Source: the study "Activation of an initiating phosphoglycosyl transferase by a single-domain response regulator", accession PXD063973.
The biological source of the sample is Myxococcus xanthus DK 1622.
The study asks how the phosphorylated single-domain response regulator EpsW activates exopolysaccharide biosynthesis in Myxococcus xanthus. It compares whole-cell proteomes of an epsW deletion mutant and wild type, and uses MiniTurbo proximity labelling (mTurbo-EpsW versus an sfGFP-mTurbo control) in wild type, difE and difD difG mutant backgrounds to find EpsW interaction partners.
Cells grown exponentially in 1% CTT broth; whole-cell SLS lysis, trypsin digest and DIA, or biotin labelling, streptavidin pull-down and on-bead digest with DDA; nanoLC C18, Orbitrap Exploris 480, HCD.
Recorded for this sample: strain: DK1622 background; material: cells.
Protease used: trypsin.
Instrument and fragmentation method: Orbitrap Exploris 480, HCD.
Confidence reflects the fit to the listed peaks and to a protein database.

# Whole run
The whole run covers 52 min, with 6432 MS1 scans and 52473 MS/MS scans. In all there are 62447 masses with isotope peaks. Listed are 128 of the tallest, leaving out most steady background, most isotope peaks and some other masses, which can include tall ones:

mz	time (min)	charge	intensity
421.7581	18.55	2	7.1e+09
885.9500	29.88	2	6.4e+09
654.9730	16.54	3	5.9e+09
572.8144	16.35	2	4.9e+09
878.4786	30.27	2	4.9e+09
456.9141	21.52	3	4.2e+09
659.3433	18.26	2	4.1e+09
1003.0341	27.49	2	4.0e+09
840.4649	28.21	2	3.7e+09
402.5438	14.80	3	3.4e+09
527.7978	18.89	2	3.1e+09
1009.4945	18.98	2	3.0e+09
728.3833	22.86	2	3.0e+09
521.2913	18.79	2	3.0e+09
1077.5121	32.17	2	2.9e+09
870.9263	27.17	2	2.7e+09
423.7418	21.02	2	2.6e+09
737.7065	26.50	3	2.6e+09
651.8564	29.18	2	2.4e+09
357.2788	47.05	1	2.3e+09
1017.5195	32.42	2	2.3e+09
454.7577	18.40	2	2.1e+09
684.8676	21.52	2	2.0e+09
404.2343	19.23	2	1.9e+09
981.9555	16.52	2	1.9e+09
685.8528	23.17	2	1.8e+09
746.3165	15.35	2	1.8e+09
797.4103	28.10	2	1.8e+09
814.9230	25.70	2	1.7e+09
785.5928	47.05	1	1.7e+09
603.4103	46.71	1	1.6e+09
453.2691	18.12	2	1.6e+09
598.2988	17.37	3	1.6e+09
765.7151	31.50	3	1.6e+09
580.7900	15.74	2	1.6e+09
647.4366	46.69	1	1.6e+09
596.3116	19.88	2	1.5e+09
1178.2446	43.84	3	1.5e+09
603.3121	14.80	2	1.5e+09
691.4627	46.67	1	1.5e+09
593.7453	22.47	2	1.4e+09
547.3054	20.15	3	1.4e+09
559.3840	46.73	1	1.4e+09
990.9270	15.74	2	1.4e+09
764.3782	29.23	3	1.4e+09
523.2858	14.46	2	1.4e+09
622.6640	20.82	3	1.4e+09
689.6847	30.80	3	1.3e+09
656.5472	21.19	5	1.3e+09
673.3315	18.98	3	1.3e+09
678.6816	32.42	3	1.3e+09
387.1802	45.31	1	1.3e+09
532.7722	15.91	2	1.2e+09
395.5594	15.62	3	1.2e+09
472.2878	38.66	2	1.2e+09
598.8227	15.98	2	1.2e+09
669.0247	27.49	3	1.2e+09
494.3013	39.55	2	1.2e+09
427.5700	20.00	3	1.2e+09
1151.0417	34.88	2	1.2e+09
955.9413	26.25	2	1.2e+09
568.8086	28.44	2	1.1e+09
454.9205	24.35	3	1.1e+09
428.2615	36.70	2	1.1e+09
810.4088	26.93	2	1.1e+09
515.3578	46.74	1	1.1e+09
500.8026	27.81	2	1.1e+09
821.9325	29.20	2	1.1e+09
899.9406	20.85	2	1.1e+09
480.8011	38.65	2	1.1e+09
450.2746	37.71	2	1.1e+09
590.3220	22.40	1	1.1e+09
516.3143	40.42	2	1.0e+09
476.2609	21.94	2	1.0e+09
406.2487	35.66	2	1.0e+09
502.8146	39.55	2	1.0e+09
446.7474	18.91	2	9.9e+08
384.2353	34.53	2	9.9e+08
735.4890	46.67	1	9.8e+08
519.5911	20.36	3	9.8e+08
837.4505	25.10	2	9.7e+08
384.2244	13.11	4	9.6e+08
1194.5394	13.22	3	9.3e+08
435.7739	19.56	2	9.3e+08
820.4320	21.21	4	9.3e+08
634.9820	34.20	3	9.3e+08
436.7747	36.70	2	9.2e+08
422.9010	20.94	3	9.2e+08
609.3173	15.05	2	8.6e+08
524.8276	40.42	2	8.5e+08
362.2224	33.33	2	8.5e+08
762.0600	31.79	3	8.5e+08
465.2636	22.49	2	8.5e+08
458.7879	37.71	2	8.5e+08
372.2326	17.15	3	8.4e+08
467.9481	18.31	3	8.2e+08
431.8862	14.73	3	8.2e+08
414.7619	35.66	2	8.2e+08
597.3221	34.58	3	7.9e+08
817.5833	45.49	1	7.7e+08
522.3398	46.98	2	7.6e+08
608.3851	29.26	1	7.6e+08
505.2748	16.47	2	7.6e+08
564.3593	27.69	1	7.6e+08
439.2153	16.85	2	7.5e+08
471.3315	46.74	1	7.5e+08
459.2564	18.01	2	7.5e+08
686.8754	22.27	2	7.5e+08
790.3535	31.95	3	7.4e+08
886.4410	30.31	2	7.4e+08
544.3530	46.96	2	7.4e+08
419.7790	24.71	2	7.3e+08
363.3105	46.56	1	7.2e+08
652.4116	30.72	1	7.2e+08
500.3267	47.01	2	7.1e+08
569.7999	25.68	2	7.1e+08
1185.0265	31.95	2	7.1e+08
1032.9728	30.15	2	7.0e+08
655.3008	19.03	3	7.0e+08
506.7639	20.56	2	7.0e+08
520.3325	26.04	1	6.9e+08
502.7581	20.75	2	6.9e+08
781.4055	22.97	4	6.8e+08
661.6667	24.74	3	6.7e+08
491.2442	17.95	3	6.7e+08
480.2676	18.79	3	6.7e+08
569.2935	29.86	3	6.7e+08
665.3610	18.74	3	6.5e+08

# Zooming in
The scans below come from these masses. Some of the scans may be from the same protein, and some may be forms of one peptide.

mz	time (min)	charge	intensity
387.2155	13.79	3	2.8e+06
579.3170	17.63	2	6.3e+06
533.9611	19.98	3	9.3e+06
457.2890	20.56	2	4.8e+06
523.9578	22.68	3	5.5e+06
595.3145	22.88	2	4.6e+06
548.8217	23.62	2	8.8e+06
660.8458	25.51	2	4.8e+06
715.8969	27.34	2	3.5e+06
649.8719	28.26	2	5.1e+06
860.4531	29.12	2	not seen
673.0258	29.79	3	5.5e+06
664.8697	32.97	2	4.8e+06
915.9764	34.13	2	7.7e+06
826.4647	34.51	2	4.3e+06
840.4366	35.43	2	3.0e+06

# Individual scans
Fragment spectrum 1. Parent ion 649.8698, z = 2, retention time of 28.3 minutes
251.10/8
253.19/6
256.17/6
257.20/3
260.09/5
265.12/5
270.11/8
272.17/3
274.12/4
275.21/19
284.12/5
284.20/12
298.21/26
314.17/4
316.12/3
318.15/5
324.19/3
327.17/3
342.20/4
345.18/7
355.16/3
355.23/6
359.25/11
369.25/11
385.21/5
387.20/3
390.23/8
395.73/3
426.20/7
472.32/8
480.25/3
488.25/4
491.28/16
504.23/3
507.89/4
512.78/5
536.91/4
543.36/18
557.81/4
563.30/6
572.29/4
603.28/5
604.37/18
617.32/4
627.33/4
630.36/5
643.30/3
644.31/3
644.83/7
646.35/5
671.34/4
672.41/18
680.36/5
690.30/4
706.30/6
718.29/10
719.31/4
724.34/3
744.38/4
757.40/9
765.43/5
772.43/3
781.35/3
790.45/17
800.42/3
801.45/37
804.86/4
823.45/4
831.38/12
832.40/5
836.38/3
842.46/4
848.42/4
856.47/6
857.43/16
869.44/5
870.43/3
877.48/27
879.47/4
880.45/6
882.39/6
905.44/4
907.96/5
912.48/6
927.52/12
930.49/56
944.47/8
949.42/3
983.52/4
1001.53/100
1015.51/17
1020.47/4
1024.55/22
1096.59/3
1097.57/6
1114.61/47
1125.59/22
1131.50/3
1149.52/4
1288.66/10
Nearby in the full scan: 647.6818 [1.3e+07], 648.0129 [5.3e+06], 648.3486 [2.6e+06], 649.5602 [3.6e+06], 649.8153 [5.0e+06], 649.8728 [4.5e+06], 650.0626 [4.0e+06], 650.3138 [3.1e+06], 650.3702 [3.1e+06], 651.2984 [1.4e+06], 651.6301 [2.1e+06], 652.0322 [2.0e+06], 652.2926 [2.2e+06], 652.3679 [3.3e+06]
Annotation: 298.21: b_3, 314.17: IAE internal, 359.25: y_3, 369.25: b_4, 472.32: y_4, 543.36: y_5, 557.81: y_10 2+, 627.33: b_6, 672.41: y_6, 801.45: y_7, 912.48: y_8-H2O, 930.49: y_8, 983.52: y_9-H2O, 1001.53: y_9, 1096.59: y_10-H2O, 1114.61: y_10
Top hit: AIIAEEEALLAR (prob. 99%)
Source protein: DNA 3'-5' helicase II (BHS09_27440, A0AAE6G3R7)
Likely also present: GTEDYSKTPEGAAYTFSWLTDKK (4+, m/z 649.56): 275.21: y_2, 390.23: y_3, 491.28: y_4, 604.37: y_5, 790.45: y_6, 877.48: y_7, 1024.55: y_8, 1125.59: y_9, 1288.66: y_10

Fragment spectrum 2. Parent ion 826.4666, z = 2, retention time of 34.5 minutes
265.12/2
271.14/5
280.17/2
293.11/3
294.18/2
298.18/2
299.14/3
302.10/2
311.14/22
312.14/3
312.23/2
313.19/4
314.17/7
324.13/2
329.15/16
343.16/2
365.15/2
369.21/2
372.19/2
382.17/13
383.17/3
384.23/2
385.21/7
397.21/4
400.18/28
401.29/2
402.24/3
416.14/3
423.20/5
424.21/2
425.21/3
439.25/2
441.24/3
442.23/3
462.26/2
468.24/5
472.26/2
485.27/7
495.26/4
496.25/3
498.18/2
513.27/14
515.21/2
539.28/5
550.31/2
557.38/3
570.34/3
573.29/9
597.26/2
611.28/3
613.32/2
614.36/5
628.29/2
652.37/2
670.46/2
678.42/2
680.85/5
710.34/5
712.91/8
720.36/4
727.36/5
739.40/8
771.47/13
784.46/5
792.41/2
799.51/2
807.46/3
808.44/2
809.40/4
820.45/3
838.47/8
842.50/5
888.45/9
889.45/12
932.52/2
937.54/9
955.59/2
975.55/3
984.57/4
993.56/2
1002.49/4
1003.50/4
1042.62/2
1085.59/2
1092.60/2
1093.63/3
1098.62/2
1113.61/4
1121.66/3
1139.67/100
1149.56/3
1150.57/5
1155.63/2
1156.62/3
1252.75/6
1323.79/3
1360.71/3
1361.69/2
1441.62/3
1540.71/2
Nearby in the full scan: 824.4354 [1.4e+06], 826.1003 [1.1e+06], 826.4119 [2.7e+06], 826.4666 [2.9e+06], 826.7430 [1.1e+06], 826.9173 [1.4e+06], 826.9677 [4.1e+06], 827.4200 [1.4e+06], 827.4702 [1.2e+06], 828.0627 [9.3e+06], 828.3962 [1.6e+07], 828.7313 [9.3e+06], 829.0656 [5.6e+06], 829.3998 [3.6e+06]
Annotation: 271.14: AQA internal, 280.17: LPS-H2O internal, 298.18: LPS internal, 311.14: b_3-H2O, 313.19: QAL internal, 329.15: b_3, 369.21: ALPS internal, 372.19: a_4, 382.17: b_4-H2O, 384.23: AQAL internal, 400.18: b_4, 462.26: y_4, 485.27: a_5, 495.26: b_5-H2O, 496.25: b_5-NH3, 513.27: b_5, 570.34: y_11 2+, 771.47: y_7, 842.50: y_8, 955.59: y_9, 1042.62: y_10, 1121.66: y_11-H2O, 1139.67: y_11, 1252.75: y_12, 1323.79: y_13
Top hit: EAQALPSLAPLVESVK (prob. 99%)
Source protein: Peptidase, S1C (Protease Do) subfamily (MXAN_2995, Q1D819)
Likely also present: GFSPLFNPAFPDDVK (2+, m/z 825.91): 573.29: y_5, 888.45: y_8, 1002.49: y_9, 1149.56: y_10

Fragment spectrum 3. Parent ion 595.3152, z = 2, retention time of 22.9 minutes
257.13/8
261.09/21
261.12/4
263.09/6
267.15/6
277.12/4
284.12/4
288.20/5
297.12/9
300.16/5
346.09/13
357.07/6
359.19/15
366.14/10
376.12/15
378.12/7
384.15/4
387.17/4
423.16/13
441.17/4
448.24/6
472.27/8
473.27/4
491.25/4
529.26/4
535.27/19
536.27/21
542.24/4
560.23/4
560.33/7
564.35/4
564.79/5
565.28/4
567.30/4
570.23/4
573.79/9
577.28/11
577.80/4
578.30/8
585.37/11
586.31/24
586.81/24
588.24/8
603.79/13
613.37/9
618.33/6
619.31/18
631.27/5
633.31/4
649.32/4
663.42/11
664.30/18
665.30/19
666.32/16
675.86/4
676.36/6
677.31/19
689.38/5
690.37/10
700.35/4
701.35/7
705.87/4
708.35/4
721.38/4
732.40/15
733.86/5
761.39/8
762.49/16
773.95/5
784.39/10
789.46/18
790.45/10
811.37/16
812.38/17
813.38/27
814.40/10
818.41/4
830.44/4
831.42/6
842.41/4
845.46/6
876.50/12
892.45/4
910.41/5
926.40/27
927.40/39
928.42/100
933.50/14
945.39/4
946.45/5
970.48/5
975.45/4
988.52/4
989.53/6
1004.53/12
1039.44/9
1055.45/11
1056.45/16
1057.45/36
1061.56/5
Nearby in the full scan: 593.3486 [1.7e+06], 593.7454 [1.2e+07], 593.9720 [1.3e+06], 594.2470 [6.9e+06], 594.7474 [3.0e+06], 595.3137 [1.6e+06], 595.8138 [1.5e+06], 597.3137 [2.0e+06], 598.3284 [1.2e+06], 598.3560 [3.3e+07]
Annotation: 257.13: b_3, 297.12: b_4-NH3, 359.19: y_3, 384.15: b_5-NH3, 441.17: b_6-NH3, 472.27: y_4, 585.37: y_5, 586.31: precursor-H2O 2+, 586.81: precursor-NH3 2+, 588.24: b_7-NH3, 700.35: b_8-H2O, 789.46: y_7, 814.40: b_9-NH3, 831.42: b_9, 876.50: y_8, 933.50: y_9, 946.45: b_10, 1004.53: y_10, 1061.56: y_11
Top hit: QGAGSGFIIDPK (prob. 99%)
Source protein: Peptidase, S1C (Protease Do) subfamily (MXAN_2995, Q1D819)
Likely also present: MEDFESSWR (2+, m/z 593.75): 261.09: b_2, 376.12: b_3, 535.27: y_4, 664.30: y_5, 811.37: y_6, 926.40: y_7, 1055.45: y_8

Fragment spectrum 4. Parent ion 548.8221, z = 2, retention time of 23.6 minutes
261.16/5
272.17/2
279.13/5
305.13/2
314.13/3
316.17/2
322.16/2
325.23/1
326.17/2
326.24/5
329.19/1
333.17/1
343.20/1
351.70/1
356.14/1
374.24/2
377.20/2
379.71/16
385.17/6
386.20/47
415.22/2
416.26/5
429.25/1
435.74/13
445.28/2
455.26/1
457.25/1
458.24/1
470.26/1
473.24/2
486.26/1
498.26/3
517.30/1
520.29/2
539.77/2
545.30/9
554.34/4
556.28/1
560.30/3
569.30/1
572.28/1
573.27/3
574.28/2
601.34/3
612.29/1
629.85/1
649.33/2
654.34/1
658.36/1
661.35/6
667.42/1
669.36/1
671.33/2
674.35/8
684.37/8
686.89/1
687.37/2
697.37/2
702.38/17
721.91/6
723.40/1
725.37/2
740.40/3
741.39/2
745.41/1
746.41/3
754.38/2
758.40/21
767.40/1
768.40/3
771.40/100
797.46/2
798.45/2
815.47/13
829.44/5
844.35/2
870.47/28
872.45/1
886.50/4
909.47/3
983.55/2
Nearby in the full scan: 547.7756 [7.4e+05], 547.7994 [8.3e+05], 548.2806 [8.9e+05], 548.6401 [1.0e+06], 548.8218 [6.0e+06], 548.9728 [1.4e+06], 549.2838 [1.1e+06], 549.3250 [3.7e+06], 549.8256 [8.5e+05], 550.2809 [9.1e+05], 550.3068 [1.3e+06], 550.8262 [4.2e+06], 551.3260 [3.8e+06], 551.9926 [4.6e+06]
Annotation: 326.17: VPE internal, 326.24: b_3, 356.14: PEE internal, 377.20: y_7-H2O 2+, 386.20: y_7 2+, 416.26: y_4, 435.74: y_8 2+, 545.30: y_5, 674.35: y_6, 754.38: y_7-NH3, 771.40: y_7, 870.47: y_8, 983.55: y_9
Top hit: LIVPEEGLAR (prob. 99%)
Source protein: DNA 3'-5' helicase II (BHS09_27440, A0AAE6G3R7)
Likely also present: KPVEFTIAPTDAINK (3+, m/z 548.64): 261.16: y_2, 325.23: b_3, 374.24: y_3, 560.30: y_5, 601.34: b_5, 661.35: y_6, 702.38: b_6, 758.40: y_7, 815.47: b_7, 829.44: y_8, 886.50: b_8

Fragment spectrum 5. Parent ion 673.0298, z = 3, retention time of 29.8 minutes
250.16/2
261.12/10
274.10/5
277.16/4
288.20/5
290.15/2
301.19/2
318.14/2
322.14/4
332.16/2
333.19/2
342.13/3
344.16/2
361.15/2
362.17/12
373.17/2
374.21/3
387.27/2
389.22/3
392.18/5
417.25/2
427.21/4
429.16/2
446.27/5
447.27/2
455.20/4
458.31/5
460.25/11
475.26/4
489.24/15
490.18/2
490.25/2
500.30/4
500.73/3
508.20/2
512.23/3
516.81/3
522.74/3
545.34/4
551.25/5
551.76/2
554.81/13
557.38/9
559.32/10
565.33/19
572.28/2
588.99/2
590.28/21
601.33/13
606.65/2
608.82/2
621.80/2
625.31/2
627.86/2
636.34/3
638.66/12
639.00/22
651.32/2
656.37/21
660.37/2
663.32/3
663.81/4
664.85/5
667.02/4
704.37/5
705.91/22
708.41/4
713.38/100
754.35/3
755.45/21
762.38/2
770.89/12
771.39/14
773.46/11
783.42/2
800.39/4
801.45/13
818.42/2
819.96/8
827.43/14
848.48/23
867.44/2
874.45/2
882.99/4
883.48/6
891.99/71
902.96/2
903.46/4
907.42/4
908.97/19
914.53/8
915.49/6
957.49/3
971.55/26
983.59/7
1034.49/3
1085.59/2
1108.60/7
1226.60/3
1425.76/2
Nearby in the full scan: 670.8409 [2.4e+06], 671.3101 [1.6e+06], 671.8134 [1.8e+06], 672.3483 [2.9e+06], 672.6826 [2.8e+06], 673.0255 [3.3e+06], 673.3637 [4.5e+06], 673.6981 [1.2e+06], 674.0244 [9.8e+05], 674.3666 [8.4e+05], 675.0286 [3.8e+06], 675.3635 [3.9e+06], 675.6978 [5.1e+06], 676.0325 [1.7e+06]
Annotation: 274.10: SGE internal, 322.14: b_3, 361.15: b_4-H2O, 373.17: SGEV internal, 387.27: y_3, 458.31: y_4, 508.20: b_5, 557.38: y_5, 627.86: y_11 2+, 656.37: y_12 2+, 667.02: precursor-H2O 3+, 705.91: y_13 2+, 755.45: y_14 2+, 771.39: b_15-H2O 2+, 773.46: y_7, 819.96: y_15 2+, 848.48: y_16 2+, 882.99: y_17-H2O 2+, 883.48: y_17-NH3 2+, 891.99: y_17 2+, 983.59: y_9, 1034.49: b_10, 1226.60: b_12-H2O
Top hit: SFSGEVVGRDPLTDVALVR (prob. 99%)
Source protein: Peptidase, S1C (Protease Do) subfamily (MXAN_2995, Q1D819)
Likely also present: TPYLDPGYHGLELVAVDR (3+, m/z 672.35): 290.15: y_2, 362.17: b_3, 389.22: y_3, 460.25: y_4, 475.26: b_4, 559.32: y_5, 590.28: b_5, 801.45: y_7, 907.42: b_8, 914.53: y_8, 971.55: y_9, 1425.76: y_13

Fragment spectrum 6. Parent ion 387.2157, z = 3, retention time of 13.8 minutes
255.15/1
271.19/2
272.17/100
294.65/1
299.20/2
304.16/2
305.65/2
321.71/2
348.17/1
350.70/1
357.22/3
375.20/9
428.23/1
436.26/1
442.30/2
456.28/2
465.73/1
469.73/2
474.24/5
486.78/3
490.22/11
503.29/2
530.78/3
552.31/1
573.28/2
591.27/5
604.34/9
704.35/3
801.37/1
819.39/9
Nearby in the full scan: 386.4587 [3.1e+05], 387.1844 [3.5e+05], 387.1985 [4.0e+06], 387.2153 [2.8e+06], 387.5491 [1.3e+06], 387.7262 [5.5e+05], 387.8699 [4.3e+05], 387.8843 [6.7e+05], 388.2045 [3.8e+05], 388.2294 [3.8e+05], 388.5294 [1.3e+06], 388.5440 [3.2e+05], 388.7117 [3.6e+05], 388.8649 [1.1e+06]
Annotation: 304.16: y_2, 357.22: LKD internal, 375.20: y_3, 456.28: b_4, 465.73: y_8-NH3 2+, 474.24: y_8 2+, 490.22: y_4, 530.78: y_9 2+, 591.27: y_5, 704.35: y_6, 801.37: y_7-H2O, 819.39: y_7
Top hit: VLKDITDAER (prob. 99%)
Source protein: DNA 3'-5' helicase II (BHS09_27440, A0AAE6G3R7)

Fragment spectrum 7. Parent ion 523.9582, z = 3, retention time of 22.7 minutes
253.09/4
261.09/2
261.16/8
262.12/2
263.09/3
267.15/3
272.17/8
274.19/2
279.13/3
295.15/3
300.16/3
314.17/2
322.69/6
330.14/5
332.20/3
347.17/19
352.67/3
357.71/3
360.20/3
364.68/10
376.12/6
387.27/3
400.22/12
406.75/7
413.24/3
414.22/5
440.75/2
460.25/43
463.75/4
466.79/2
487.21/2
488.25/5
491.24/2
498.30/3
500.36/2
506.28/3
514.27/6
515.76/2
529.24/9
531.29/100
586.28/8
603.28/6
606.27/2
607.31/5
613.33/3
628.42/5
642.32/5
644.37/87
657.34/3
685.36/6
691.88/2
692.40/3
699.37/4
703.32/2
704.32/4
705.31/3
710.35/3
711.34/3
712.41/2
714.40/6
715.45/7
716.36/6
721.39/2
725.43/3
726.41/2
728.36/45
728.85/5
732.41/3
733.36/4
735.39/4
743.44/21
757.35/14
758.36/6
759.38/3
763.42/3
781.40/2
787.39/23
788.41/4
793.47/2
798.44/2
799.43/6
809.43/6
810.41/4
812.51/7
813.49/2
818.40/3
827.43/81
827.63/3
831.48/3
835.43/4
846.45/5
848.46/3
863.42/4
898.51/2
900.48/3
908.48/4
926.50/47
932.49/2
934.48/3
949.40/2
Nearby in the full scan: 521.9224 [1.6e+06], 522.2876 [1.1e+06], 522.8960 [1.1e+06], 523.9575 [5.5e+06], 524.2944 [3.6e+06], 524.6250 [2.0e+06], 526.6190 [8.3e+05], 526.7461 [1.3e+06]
Annotation: 300.16: AID internal, 314.17: DVV internal, 322.69: y_6 2+, 330.14: y_3-NH3, 347.17: y_3, 364.68: b_7 2+, 413.24: IAID internal, 414.22: b_8 2+, 460.25: y_4, 463.75: b_9 2+, 487.21: KQDD internal, 498.30: b_5, 531.29: y_5, 613.33: b_6, 644.37: y_6, 710.35: b_7-H2O, 711.34: b_7-NH3, 712.41: y_13-H2O 2+, 725.43: y_7-H2O, 728.36: b_7, 743.44: y_7, 799.43: a_8, 810.41: b_8-NH3, 827.43: b_8, 898.51: a_9, 908.48: b_9-H2O, 926.50: b_9
Top hit: AGLKQDDVVIAIDGR (prob. 99%)
Source protein: Peptidase, S1C (Protease Do) subfamily (MXAN_2995, Q1D819)

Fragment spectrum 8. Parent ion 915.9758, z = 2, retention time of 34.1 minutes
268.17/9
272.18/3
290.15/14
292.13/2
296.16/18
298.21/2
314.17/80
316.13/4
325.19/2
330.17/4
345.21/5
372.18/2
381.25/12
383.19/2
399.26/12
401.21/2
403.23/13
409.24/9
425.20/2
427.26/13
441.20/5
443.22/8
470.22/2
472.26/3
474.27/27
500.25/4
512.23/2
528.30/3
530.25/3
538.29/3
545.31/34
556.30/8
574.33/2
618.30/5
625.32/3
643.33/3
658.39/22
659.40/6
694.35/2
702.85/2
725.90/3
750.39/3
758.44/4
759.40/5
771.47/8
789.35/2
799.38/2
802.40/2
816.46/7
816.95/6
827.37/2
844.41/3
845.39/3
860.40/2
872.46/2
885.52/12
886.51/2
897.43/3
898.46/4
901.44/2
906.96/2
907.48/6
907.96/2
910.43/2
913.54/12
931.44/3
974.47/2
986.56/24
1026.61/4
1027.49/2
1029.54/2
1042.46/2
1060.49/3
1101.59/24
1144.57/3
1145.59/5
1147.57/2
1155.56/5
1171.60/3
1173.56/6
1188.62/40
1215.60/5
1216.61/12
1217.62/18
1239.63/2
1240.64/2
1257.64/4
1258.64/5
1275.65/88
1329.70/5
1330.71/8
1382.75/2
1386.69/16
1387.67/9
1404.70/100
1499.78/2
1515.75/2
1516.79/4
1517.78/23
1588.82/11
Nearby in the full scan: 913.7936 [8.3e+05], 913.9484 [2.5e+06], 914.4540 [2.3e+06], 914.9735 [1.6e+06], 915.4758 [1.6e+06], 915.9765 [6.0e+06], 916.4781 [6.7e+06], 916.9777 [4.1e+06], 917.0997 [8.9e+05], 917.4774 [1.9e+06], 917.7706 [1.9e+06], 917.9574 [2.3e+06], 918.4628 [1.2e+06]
Annotation: 290.15: y_2, 296.16: b_3-H2O, 298.21: LAI internal, 314.17: b_3, 330.17: IES internal, 399.26: a_4, 401.21: AIES internal, 403.23: y_3, 409.24: b_4-H2O, 427.26: b_4, 474.27: y_4, 528.30: a_5, 538.29: b_5-H2O, 545.31: y_5, 556.30: b_5, 625.32: b_6-H2O, 643.33: b_6, 658.39: y_6, 694.35: y_13-NH3 2+, 702.85: y_13 2+, 750.39: y_14-H2O 2+, 759.40: y_14 2+, 771.47: y_7, 827.37: b_8-H2O, 845.39: b_8, 885.52: y_8, 986.56: y_9, 1042.46: b_10-H2O, 1060.49: b_10, 1101.59: y_10, 1155.56: b_11-H2O, 1171.60: y_11-NH3, 1173.56: b_11, 1188.62: y_11, 1257.64: y_12-H2O, 1258.64: y_12-H2O iso1, 1275.65: y_12, 1386.69: y_13-H2O, 1387.67: y_13-NH3, 1404.70: y_13, 1499.78: y_14-H2O, 1517.78: y_14, 1588.82: y_15
Top hit: ELAIESSDTNLLAAIDR (prob. 99%)
Source protein: Ribosome hibernation promoting factor (MXAN_4815, Q1D2Z7)

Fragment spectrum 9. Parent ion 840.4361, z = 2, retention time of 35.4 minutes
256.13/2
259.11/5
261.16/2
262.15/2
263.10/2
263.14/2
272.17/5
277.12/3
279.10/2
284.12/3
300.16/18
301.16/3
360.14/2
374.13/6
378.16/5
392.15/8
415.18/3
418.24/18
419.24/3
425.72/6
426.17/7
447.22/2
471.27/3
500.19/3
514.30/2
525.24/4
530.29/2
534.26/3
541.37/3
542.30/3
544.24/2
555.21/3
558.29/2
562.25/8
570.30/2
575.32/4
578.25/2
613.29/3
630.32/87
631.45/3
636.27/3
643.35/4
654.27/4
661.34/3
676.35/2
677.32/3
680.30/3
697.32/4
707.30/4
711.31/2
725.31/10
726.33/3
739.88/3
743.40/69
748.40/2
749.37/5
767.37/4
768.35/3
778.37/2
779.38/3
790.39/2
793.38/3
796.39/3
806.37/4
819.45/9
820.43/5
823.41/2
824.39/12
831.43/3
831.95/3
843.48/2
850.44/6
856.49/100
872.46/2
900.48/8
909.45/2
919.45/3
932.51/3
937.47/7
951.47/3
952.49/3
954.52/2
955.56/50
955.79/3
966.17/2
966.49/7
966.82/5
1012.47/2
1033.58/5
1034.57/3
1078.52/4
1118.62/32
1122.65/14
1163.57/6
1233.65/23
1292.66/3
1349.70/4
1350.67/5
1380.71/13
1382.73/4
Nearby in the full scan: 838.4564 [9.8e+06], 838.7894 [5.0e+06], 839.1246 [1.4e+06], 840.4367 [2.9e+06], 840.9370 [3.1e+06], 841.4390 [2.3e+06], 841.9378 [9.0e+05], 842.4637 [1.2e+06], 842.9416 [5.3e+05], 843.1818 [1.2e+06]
Annotation: 259.11: EF-H2O internal, 263.10: FD internal, 263.14: YV internal, 277.12: EF internal, 284.12: PDA internal, 300.16: b_3, 374.13: EFD-H2O internal, 378.16: DYV internal, 392.15: EFD internal, 418.24: y_4, 426.17: FDY internal, 447.22: b_4, 544.24: b_5-H2O, 555.21: EFDY internal, 562.25: b_5, 613.29: y_6-NH3, 630.32: y_6, 707.30: b_6-H2O, 725.31: b_6, 743.40: y_7, 796.39: a_7, 806.37: b_7-H2O, 824.39: b_7, 831.43: precursor-H2O 2+, 856.49: y_8, 919.45: b_8-H2O, 937.47: b_8, 955.56: y_9, 1118.62: y_10, 1233.65: y_11, 1380.71: y_12
Top hit: GLEFDYVILPDATAR (prob. 99%)
Source protein: DNA 3'-5' helicase II (BHS09_27440, A0AAE6G3R7)

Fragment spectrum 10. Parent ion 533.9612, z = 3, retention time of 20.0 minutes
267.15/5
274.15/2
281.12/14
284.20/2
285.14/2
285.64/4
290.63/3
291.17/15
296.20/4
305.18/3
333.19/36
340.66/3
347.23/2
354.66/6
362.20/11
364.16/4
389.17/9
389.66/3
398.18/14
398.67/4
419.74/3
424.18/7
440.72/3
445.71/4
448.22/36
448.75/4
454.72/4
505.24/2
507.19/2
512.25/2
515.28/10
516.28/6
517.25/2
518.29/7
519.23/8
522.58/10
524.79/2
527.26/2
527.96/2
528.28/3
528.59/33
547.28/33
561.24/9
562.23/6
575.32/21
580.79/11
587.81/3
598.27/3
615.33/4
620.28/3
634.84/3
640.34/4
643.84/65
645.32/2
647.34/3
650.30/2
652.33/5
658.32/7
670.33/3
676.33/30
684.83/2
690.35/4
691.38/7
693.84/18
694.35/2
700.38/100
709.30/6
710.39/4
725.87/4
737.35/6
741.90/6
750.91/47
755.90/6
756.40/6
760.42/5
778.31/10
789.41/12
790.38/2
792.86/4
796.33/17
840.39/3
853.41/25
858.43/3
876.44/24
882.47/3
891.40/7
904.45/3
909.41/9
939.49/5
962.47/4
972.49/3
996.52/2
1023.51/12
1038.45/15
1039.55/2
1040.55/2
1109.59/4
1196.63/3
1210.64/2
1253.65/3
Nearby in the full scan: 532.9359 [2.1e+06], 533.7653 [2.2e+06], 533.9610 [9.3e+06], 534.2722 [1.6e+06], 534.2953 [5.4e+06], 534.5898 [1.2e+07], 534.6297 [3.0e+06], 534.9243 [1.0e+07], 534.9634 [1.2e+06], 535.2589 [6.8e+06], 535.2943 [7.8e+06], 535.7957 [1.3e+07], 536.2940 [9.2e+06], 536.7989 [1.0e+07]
Annotation: 291.17: y_3, 296.20: b_3-H2O, 362.20: y_4, 518.29: y_6, 527.96: precursor-H2O 3+, 615.33: y_12 2+, 634.84: y_13-H2O 2+, 643.84: y_13 2+, 647.34: y_7, 691.38: y_14-H2O 2+, 700.38: y_14 2+, 741.90: y_15-H2O 2+, 750.91: y_15 2+, 760.42: y_8, 972.49: y_10
Top hit: VTLGTRPDLEGVASGK (prob. 99%)
Source protein: Peptidase, S1C (Protease Do) subfamily (MXAN_2995, Q1D819)
Likely also present: QSPEHFSLEVDGTR (3+, m/z 534.59): 333.19: y_3, 448.22: y_4, 547.28: y_5, 676.33: y_6, 789.41: y_7, 876.44: y_8, 1023.51: y_9

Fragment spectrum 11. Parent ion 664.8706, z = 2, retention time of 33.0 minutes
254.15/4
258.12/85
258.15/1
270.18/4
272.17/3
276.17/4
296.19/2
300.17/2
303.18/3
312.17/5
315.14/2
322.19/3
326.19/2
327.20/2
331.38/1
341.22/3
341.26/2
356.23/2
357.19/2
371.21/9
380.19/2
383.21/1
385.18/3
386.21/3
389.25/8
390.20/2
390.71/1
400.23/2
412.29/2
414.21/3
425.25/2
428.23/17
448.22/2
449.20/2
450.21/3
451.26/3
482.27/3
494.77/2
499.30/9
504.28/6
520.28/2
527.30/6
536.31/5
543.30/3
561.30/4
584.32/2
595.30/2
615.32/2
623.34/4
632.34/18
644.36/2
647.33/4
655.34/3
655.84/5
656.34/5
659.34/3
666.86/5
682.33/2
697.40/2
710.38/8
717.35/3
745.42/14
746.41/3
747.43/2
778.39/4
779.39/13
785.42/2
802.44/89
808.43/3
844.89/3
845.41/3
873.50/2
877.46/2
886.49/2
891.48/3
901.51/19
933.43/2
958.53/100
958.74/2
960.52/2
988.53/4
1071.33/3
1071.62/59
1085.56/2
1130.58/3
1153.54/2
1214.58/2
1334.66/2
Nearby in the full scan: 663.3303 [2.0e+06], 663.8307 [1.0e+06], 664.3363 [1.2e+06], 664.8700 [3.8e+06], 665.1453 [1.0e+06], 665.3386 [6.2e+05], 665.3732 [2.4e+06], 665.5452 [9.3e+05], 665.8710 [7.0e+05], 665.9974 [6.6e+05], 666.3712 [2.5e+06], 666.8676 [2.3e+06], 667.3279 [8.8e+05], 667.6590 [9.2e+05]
Annotation: 258.12: b_2, 258.15: y_2-H2O, 270.18: LGV internal, 272.17: WL-CO internal, 276.17: y_2, 300.17: WL internal, 327.20: LGVG internal, 357.19: WLG internal, 371.21: b_3, 389.25: y_3, 400.23: a_4, 428.23: b_4, 451.26: y_8 2+, 499.30: a_5, 504.28: y_4, 527.30: b_5, 536.31: y_10 2+, 584.32: b_6, 632.34: y_5, 697.40: b_7, 745.42: y_6, 785.42: y_7-NH3, 802.44: y_7, 808.43: b_8-NH3, 901.51: y_8, 958.53: y_9, 1071.62: y_10
Top hit: AWLGVGIQDLTR (prob. 99%)
Source protein: Peptidase, S1C (Protease Do) subfamily (MXAN_2995, Q1D819)

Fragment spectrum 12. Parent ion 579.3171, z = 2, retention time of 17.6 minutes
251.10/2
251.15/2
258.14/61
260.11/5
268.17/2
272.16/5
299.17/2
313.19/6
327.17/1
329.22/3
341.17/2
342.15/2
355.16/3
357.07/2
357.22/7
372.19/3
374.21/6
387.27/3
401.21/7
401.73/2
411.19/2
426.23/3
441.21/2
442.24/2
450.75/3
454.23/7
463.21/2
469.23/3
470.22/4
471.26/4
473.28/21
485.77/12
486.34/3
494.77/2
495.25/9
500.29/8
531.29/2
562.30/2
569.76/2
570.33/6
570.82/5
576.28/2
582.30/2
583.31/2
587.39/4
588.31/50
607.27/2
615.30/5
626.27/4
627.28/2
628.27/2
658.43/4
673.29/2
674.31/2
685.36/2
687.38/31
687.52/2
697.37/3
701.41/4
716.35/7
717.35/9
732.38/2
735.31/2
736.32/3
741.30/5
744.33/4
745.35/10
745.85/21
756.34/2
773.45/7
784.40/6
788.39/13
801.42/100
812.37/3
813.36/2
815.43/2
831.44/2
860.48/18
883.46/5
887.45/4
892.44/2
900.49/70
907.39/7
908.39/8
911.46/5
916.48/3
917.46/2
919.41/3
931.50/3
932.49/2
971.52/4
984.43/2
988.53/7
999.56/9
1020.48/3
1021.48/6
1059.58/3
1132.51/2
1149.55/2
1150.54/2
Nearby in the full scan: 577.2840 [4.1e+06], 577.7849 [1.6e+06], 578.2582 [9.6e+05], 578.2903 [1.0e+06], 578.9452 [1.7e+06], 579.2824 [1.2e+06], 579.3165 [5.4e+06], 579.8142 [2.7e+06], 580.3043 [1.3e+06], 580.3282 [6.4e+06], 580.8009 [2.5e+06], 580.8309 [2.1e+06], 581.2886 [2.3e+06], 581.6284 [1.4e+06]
Annotation: 258.14: b_3, 299.17: VQA internal, 313.19: VVN internal, 329.22: a_4, 357.22: b_4, 374.21: y_3, 401.21: y_7 2+, 442.24: y_8-NH3 2+, 450.75: y_8 2+, 454.23: b_5-NH3, 471.26: b_5, 473.28: y_4, 500.29: y_9 2+, 570.33: b_6, 588.31: y_5, 685.36: b_7, 687.38: y_6, 784.40: y_7-NH3, 801.42: y_7, 883.46: y_8-NH3, 900.49: y_8, 999.56: y_9
Top hit: SAVVNVDVQAR (prob. 99%)
Source protein: Peptidase, S1C (Protease Do) subfamily (MXAN_2995, Q1D819)

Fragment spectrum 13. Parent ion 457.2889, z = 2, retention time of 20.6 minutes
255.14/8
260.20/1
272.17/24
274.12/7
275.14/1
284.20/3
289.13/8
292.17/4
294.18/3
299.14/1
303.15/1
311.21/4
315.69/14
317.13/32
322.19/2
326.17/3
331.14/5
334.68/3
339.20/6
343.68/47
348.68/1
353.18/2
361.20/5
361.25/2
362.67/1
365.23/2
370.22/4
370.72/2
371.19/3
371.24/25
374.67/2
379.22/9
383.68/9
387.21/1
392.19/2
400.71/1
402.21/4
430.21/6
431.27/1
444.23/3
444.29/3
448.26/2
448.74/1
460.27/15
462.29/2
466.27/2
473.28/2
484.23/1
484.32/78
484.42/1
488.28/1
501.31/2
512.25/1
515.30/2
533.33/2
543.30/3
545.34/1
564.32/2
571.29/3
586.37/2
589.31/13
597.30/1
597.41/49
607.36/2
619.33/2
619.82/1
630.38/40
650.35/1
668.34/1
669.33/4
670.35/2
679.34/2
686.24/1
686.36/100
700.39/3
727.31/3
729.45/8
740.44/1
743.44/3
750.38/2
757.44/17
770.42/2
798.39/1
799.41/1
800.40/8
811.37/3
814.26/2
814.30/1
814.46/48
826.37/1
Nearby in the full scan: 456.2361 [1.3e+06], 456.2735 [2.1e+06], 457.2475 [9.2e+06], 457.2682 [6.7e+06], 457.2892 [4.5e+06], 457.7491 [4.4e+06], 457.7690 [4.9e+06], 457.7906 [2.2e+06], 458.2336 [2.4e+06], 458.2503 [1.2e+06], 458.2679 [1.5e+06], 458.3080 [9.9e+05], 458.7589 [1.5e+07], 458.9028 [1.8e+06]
Annotation: 260.20: y_2, 284.20: b_3, 315.69: y_6 2+, 361.25: y_3, 365.23: y_7 2+, 462.29: y_4, 533.33: y_5, 630.38: y_6, 729.45: y_7
Top hit: ALVPATTLK (prob. 90%)
Source protein: Cyclic nucleotide-binding domain protein (MXAN_3782, Q1D5V9)
Likely also present: VGC[Carbamidomethyl]IIVPR (2+, m/z 457.27): 272.17: y_2, 317.13: b_3, 371.24: y_3, 430.21: b_4, 484.32: y_4, 543.30: b_5, 597.41: y_5, 757.44: y_6, 814.46: y_7

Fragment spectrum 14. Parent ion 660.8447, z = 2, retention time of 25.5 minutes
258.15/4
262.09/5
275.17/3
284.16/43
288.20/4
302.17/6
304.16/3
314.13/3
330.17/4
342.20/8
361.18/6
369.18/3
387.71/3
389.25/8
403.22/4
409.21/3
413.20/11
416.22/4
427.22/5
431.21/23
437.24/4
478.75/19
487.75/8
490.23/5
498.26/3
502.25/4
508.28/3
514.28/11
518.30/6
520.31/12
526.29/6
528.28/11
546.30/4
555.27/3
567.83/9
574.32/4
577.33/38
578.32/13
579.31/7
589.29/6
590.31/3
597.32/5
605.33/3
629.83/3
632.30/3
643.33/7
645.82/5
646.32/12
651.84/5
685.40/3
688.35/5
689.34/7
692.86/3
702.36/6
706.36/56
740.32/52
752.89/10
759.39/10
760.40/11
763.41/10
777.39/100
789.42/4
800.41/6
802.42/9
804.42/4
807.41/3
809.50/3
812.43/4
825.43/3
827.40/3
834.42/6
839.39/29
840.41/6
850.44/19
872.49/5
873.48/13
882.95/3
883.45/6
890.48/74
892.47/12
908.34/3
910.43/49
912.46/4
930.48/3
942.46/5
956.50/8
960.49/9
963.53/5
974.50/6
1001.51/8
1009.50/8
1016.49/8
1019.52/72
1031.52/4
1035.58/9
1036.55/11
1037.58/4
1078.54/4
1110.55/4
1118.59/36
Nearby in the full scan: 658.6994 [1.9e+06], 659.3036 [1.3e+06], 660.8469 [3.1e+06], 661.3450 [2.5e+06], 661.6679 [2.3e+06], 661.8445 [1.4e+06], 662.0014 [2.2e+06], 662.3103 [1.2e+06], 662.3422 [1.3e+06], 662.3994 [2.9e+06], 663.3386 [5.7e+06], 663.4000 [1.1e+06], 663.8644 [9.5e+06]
Annotation: 284.16: b_3-H2O, 288.20: y_2, 302.17: b_3, 330.17: TVE internal, 342.20: VEL internal, 389.25: y_3, 403.22: a_4, 413.20: b_4-H2O, 431.21: b_4, 526.29: b_5-H2O, 597.32: b_6-H2O, 651.84: precursor-H2O 2+, 688.35: y_6-H2O, 706.36: y_6, 759.39: y_7-H2O, 777.39: y_7, 890.48: y_8, 1001.51: y_9-H2O, 1019.52: y_9, 1118.59: y_10
Top hit: TTVELAEGMTLR (prob. 99%)
Source protein: Uncharacterized protein (MXAN_2565, Q1D989)
Likely also present: TC[Carbamidomethyl]KELGIATVAVYSEADR (3+, m/z 661.67): 262.09: b_2, 361.18: y_3, 490.23: y_4, 740.32: y_6, 802.42: b_7, 839.39: y_7, 910.43: y_8, 974.50: b_9, 1009.50: y_9

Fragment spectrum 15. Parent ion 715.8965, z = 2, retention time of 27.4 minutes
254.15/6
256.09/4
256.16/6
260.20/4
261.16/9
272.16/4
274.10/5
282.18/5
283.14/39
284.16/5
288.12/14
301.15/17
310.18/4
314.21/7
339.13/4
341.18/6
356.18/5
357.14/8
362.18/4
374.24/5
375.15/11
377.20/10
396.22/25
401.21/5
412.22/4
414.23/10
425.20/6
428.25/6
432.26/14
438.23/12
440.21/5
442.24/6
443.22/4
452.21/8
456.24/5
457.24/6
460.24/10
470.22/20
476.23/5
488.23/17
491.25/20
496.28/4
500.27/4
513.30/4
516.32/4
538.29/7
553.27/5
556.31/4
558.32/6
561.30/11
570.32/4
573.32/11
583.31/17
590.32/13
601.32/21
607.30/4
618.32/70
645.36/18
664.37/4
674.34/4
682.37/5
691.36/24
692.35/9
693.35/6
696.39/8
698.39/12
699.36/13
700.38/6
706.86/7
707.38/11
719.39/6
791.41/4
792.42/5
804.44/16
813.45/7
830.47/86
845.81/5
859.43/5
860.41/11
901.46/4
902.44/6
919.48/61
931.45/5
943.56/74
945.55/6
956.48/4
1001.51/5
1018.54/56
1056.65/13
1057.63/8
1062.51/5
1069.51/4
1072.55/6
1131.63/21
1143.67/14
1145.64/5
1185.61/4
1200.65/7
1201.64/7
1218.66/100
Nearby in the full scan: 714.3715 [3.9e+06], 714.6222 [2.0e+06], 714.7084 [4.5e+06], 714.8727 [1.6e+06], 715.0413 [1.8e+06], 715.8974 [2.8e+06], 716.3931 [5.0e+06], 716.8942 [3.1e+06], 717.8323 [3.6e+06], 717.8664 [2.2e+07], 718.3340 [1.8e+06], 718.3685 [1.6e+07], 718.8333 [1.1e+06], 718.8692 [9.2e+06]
Annotation: 256.09: GES-H2O internal, 274.10: GES internal, 288.12: b_3, 314.21: SLL internal, 357.14: b_4-H2O, 375.15: b_4, 432.26: y_4, 460.24: a_5, 470.22: b_5-H2O, 488.23: b_5, 561.30: y_5, 583.31: b_6-H2O, 601.32: b_6, 618.32: y_6, 696.39: b_7-H2O, 707.38: precursor-NH3 2+, 813.45: y_8-NH3, 830.47: y_8, 943.56: y_9, 1056.65: y_10, 1143.67: y_11
Top hit: TGESLLIVGEGTVR (prob. 99%)
Source protein: Cyclic nucleotide-binding domain protein (MXAN_3782, Q1D5V9)

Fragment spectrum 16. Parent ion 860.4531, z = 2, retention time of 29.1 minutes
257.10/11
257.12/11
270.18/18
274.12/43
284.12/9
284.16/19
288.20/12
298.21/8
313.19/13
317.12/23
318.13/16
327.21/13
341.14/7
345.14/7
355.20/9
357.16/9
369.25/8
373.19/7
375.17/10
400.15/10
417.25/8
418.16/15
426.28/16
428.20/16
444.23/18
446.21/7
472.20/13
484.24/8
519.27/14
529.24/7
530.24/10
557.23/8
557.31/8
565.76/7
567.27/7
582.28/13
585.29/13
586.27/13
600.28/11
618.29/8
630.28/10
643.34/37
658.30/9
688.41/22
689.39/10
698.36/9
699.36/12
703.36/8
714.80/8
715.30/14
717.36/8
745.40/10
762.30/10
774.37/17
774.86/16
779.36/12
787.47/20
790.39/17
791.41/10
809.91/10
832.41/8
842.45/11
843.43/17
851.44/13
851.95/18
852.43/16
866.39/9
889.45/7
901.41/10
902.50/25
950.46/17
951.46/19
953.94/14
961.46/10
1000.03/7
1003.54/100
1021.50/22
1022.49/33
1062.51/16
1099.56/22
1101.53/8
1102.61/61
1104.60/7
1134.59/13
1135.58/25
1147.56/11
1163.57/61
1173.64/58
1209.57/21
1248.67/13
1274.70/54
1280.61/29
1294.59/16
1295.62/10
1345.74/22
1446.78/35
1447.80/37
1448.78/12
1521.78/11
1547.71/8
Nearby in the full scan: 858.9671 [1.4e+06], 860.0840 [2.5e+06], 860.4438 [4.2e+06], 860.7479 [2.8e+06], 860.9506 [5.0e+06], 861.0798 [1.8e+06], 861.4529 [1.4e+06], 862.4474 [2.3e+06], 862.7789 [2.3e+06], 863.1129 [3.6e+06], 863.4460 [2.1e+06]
Annotation: 274.12: b_2, 288.20: y_2, 357.16: b_3-H2O, 375.17: b_3, 417.25: y_3, 428.20: b_4-H2O, 446.21: b_4, 529.24: b_5-H2O, 600.28: b_6-H2O, 618.29: b_6, 688.41: y_6, 699.36: b_7-H2O, 717.36: b_7, 787.47: y_7, 851.44: precursor-H2O 2+, 851.95: precursor-NH3 2+, 902.50: y_8, 1003.54: y_9, 1101.53: b_11-H2O, 1102.61: y_10, 1173.64: y_11, 1274.70: y_12, 1345.74: y_13, 1446.78: y_14
Top hit: LC[Carbamidomethyl]TATAVTDVSALEIR (prob. 99%)
Source protein: Cyclic nucleotide-binding domain protein (MXAN_3782, Q1D5V9)
Likely also present: IAIQMPSLSPTM[Oxidation]TEGK (2+, m/z 860.44): 298.21: b_3, 557.31: b_5, 779.36: y_7, 866.39: y_8, 1163.57: y_11

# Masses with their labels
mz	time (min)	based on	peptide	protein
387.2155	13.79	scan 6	VLKDITDAER	DNA 3'-5' helicase II (A0AAE6G3R7)
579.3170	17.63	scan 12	SAVVNVDVQAR	Peptidase, S1C (Protease Do) subfamily (Q1D819)
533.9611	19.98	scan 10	VTLGTRPDLEGVASGK	Peptidase, S1C (Protease Do) subfamily (Q1D819)
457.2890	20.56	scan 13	ALVPATTLK	Cyclic nucleotide-binding domain protein (Q1D5V9)
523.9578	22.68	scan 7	AGLKQDDVVIAIDGR	Peptidase, S1C (Protease Do) subfamily (Q1D819)
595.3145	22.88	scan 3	QGAGSGFIIDPK	Peptidase, S1C (Protease Do) subfamily (Q1D819)
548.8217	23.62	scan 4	LIVPEEGLAR	DNA 3'-5' helicase II (A0AAE6G3R7)
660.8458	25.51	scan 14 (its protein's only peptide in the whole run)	TTVELAEGMTLR	Uncharacterized protein (Q1D989) (rests on one peptide)
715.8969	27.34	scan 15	TGESLLIVGEGTVR	Cyclic nucleotide-binding domain protein (Q1D5V9)
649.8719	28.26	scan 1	AIIAEEEALLAR	DNA 3'-5' helicase II (A0AAE6G3R7)
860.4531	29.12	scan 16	LC[Carbamidomethyl]TATAVTDVSALEIR	Cyclic nucleotide-binding domain protein (Q1D5V9)
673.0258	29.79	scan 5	SFSGEVVGRDPLTDVALVR	Peptidase, S1C (Protease Do) subfamily (Q1D819)
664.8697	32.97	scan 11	AWLGVGIQDLTR	Peptidase, S1C (Protease Do) subfamily (Q1D819)
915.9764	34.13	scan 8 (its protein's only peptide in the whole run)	ELAIESSDTNLLAAIDR	Ribosome hibernation promoting factor (Q1D2Z7) (rests on one peptide)
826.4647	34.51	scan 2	EAQALPSLAPLVESVK	Peptidase, S1C (Protease Do) subfamily (Q1D819)
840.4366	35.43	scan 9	GLEFDYVILPDATAR	DNA 3'-5' helicase II (A0AAE6G3R7)

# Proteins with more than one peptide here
- Scans 1, 4, 6 and 9: 4 peptides of DNA 3'-5' helicase II (BHS09_27440, A0AAE6G3R7). These scans cover residues 14-25, 285-294, 419-428 and 648-662 of its 706 residues.
- Scans 2, 3, 5, 7, 10, 11 and 12: 7 peptides of Peptidase, S1C (Protease Do) subfamily (MXAN_2995, Q1D819). These scans cover residues 51-77, 111-122, 147-165, 285-296, 324-338 and 374-389 of its 493 residues.
- Scans 13, 15 and 16: 3 peptides of Cyclic nucleotide-binding domain protein (MXAN_3782, Q1D5V9). These scans cover residues 2-10, 47-60 and 94-109 of its 156 residues.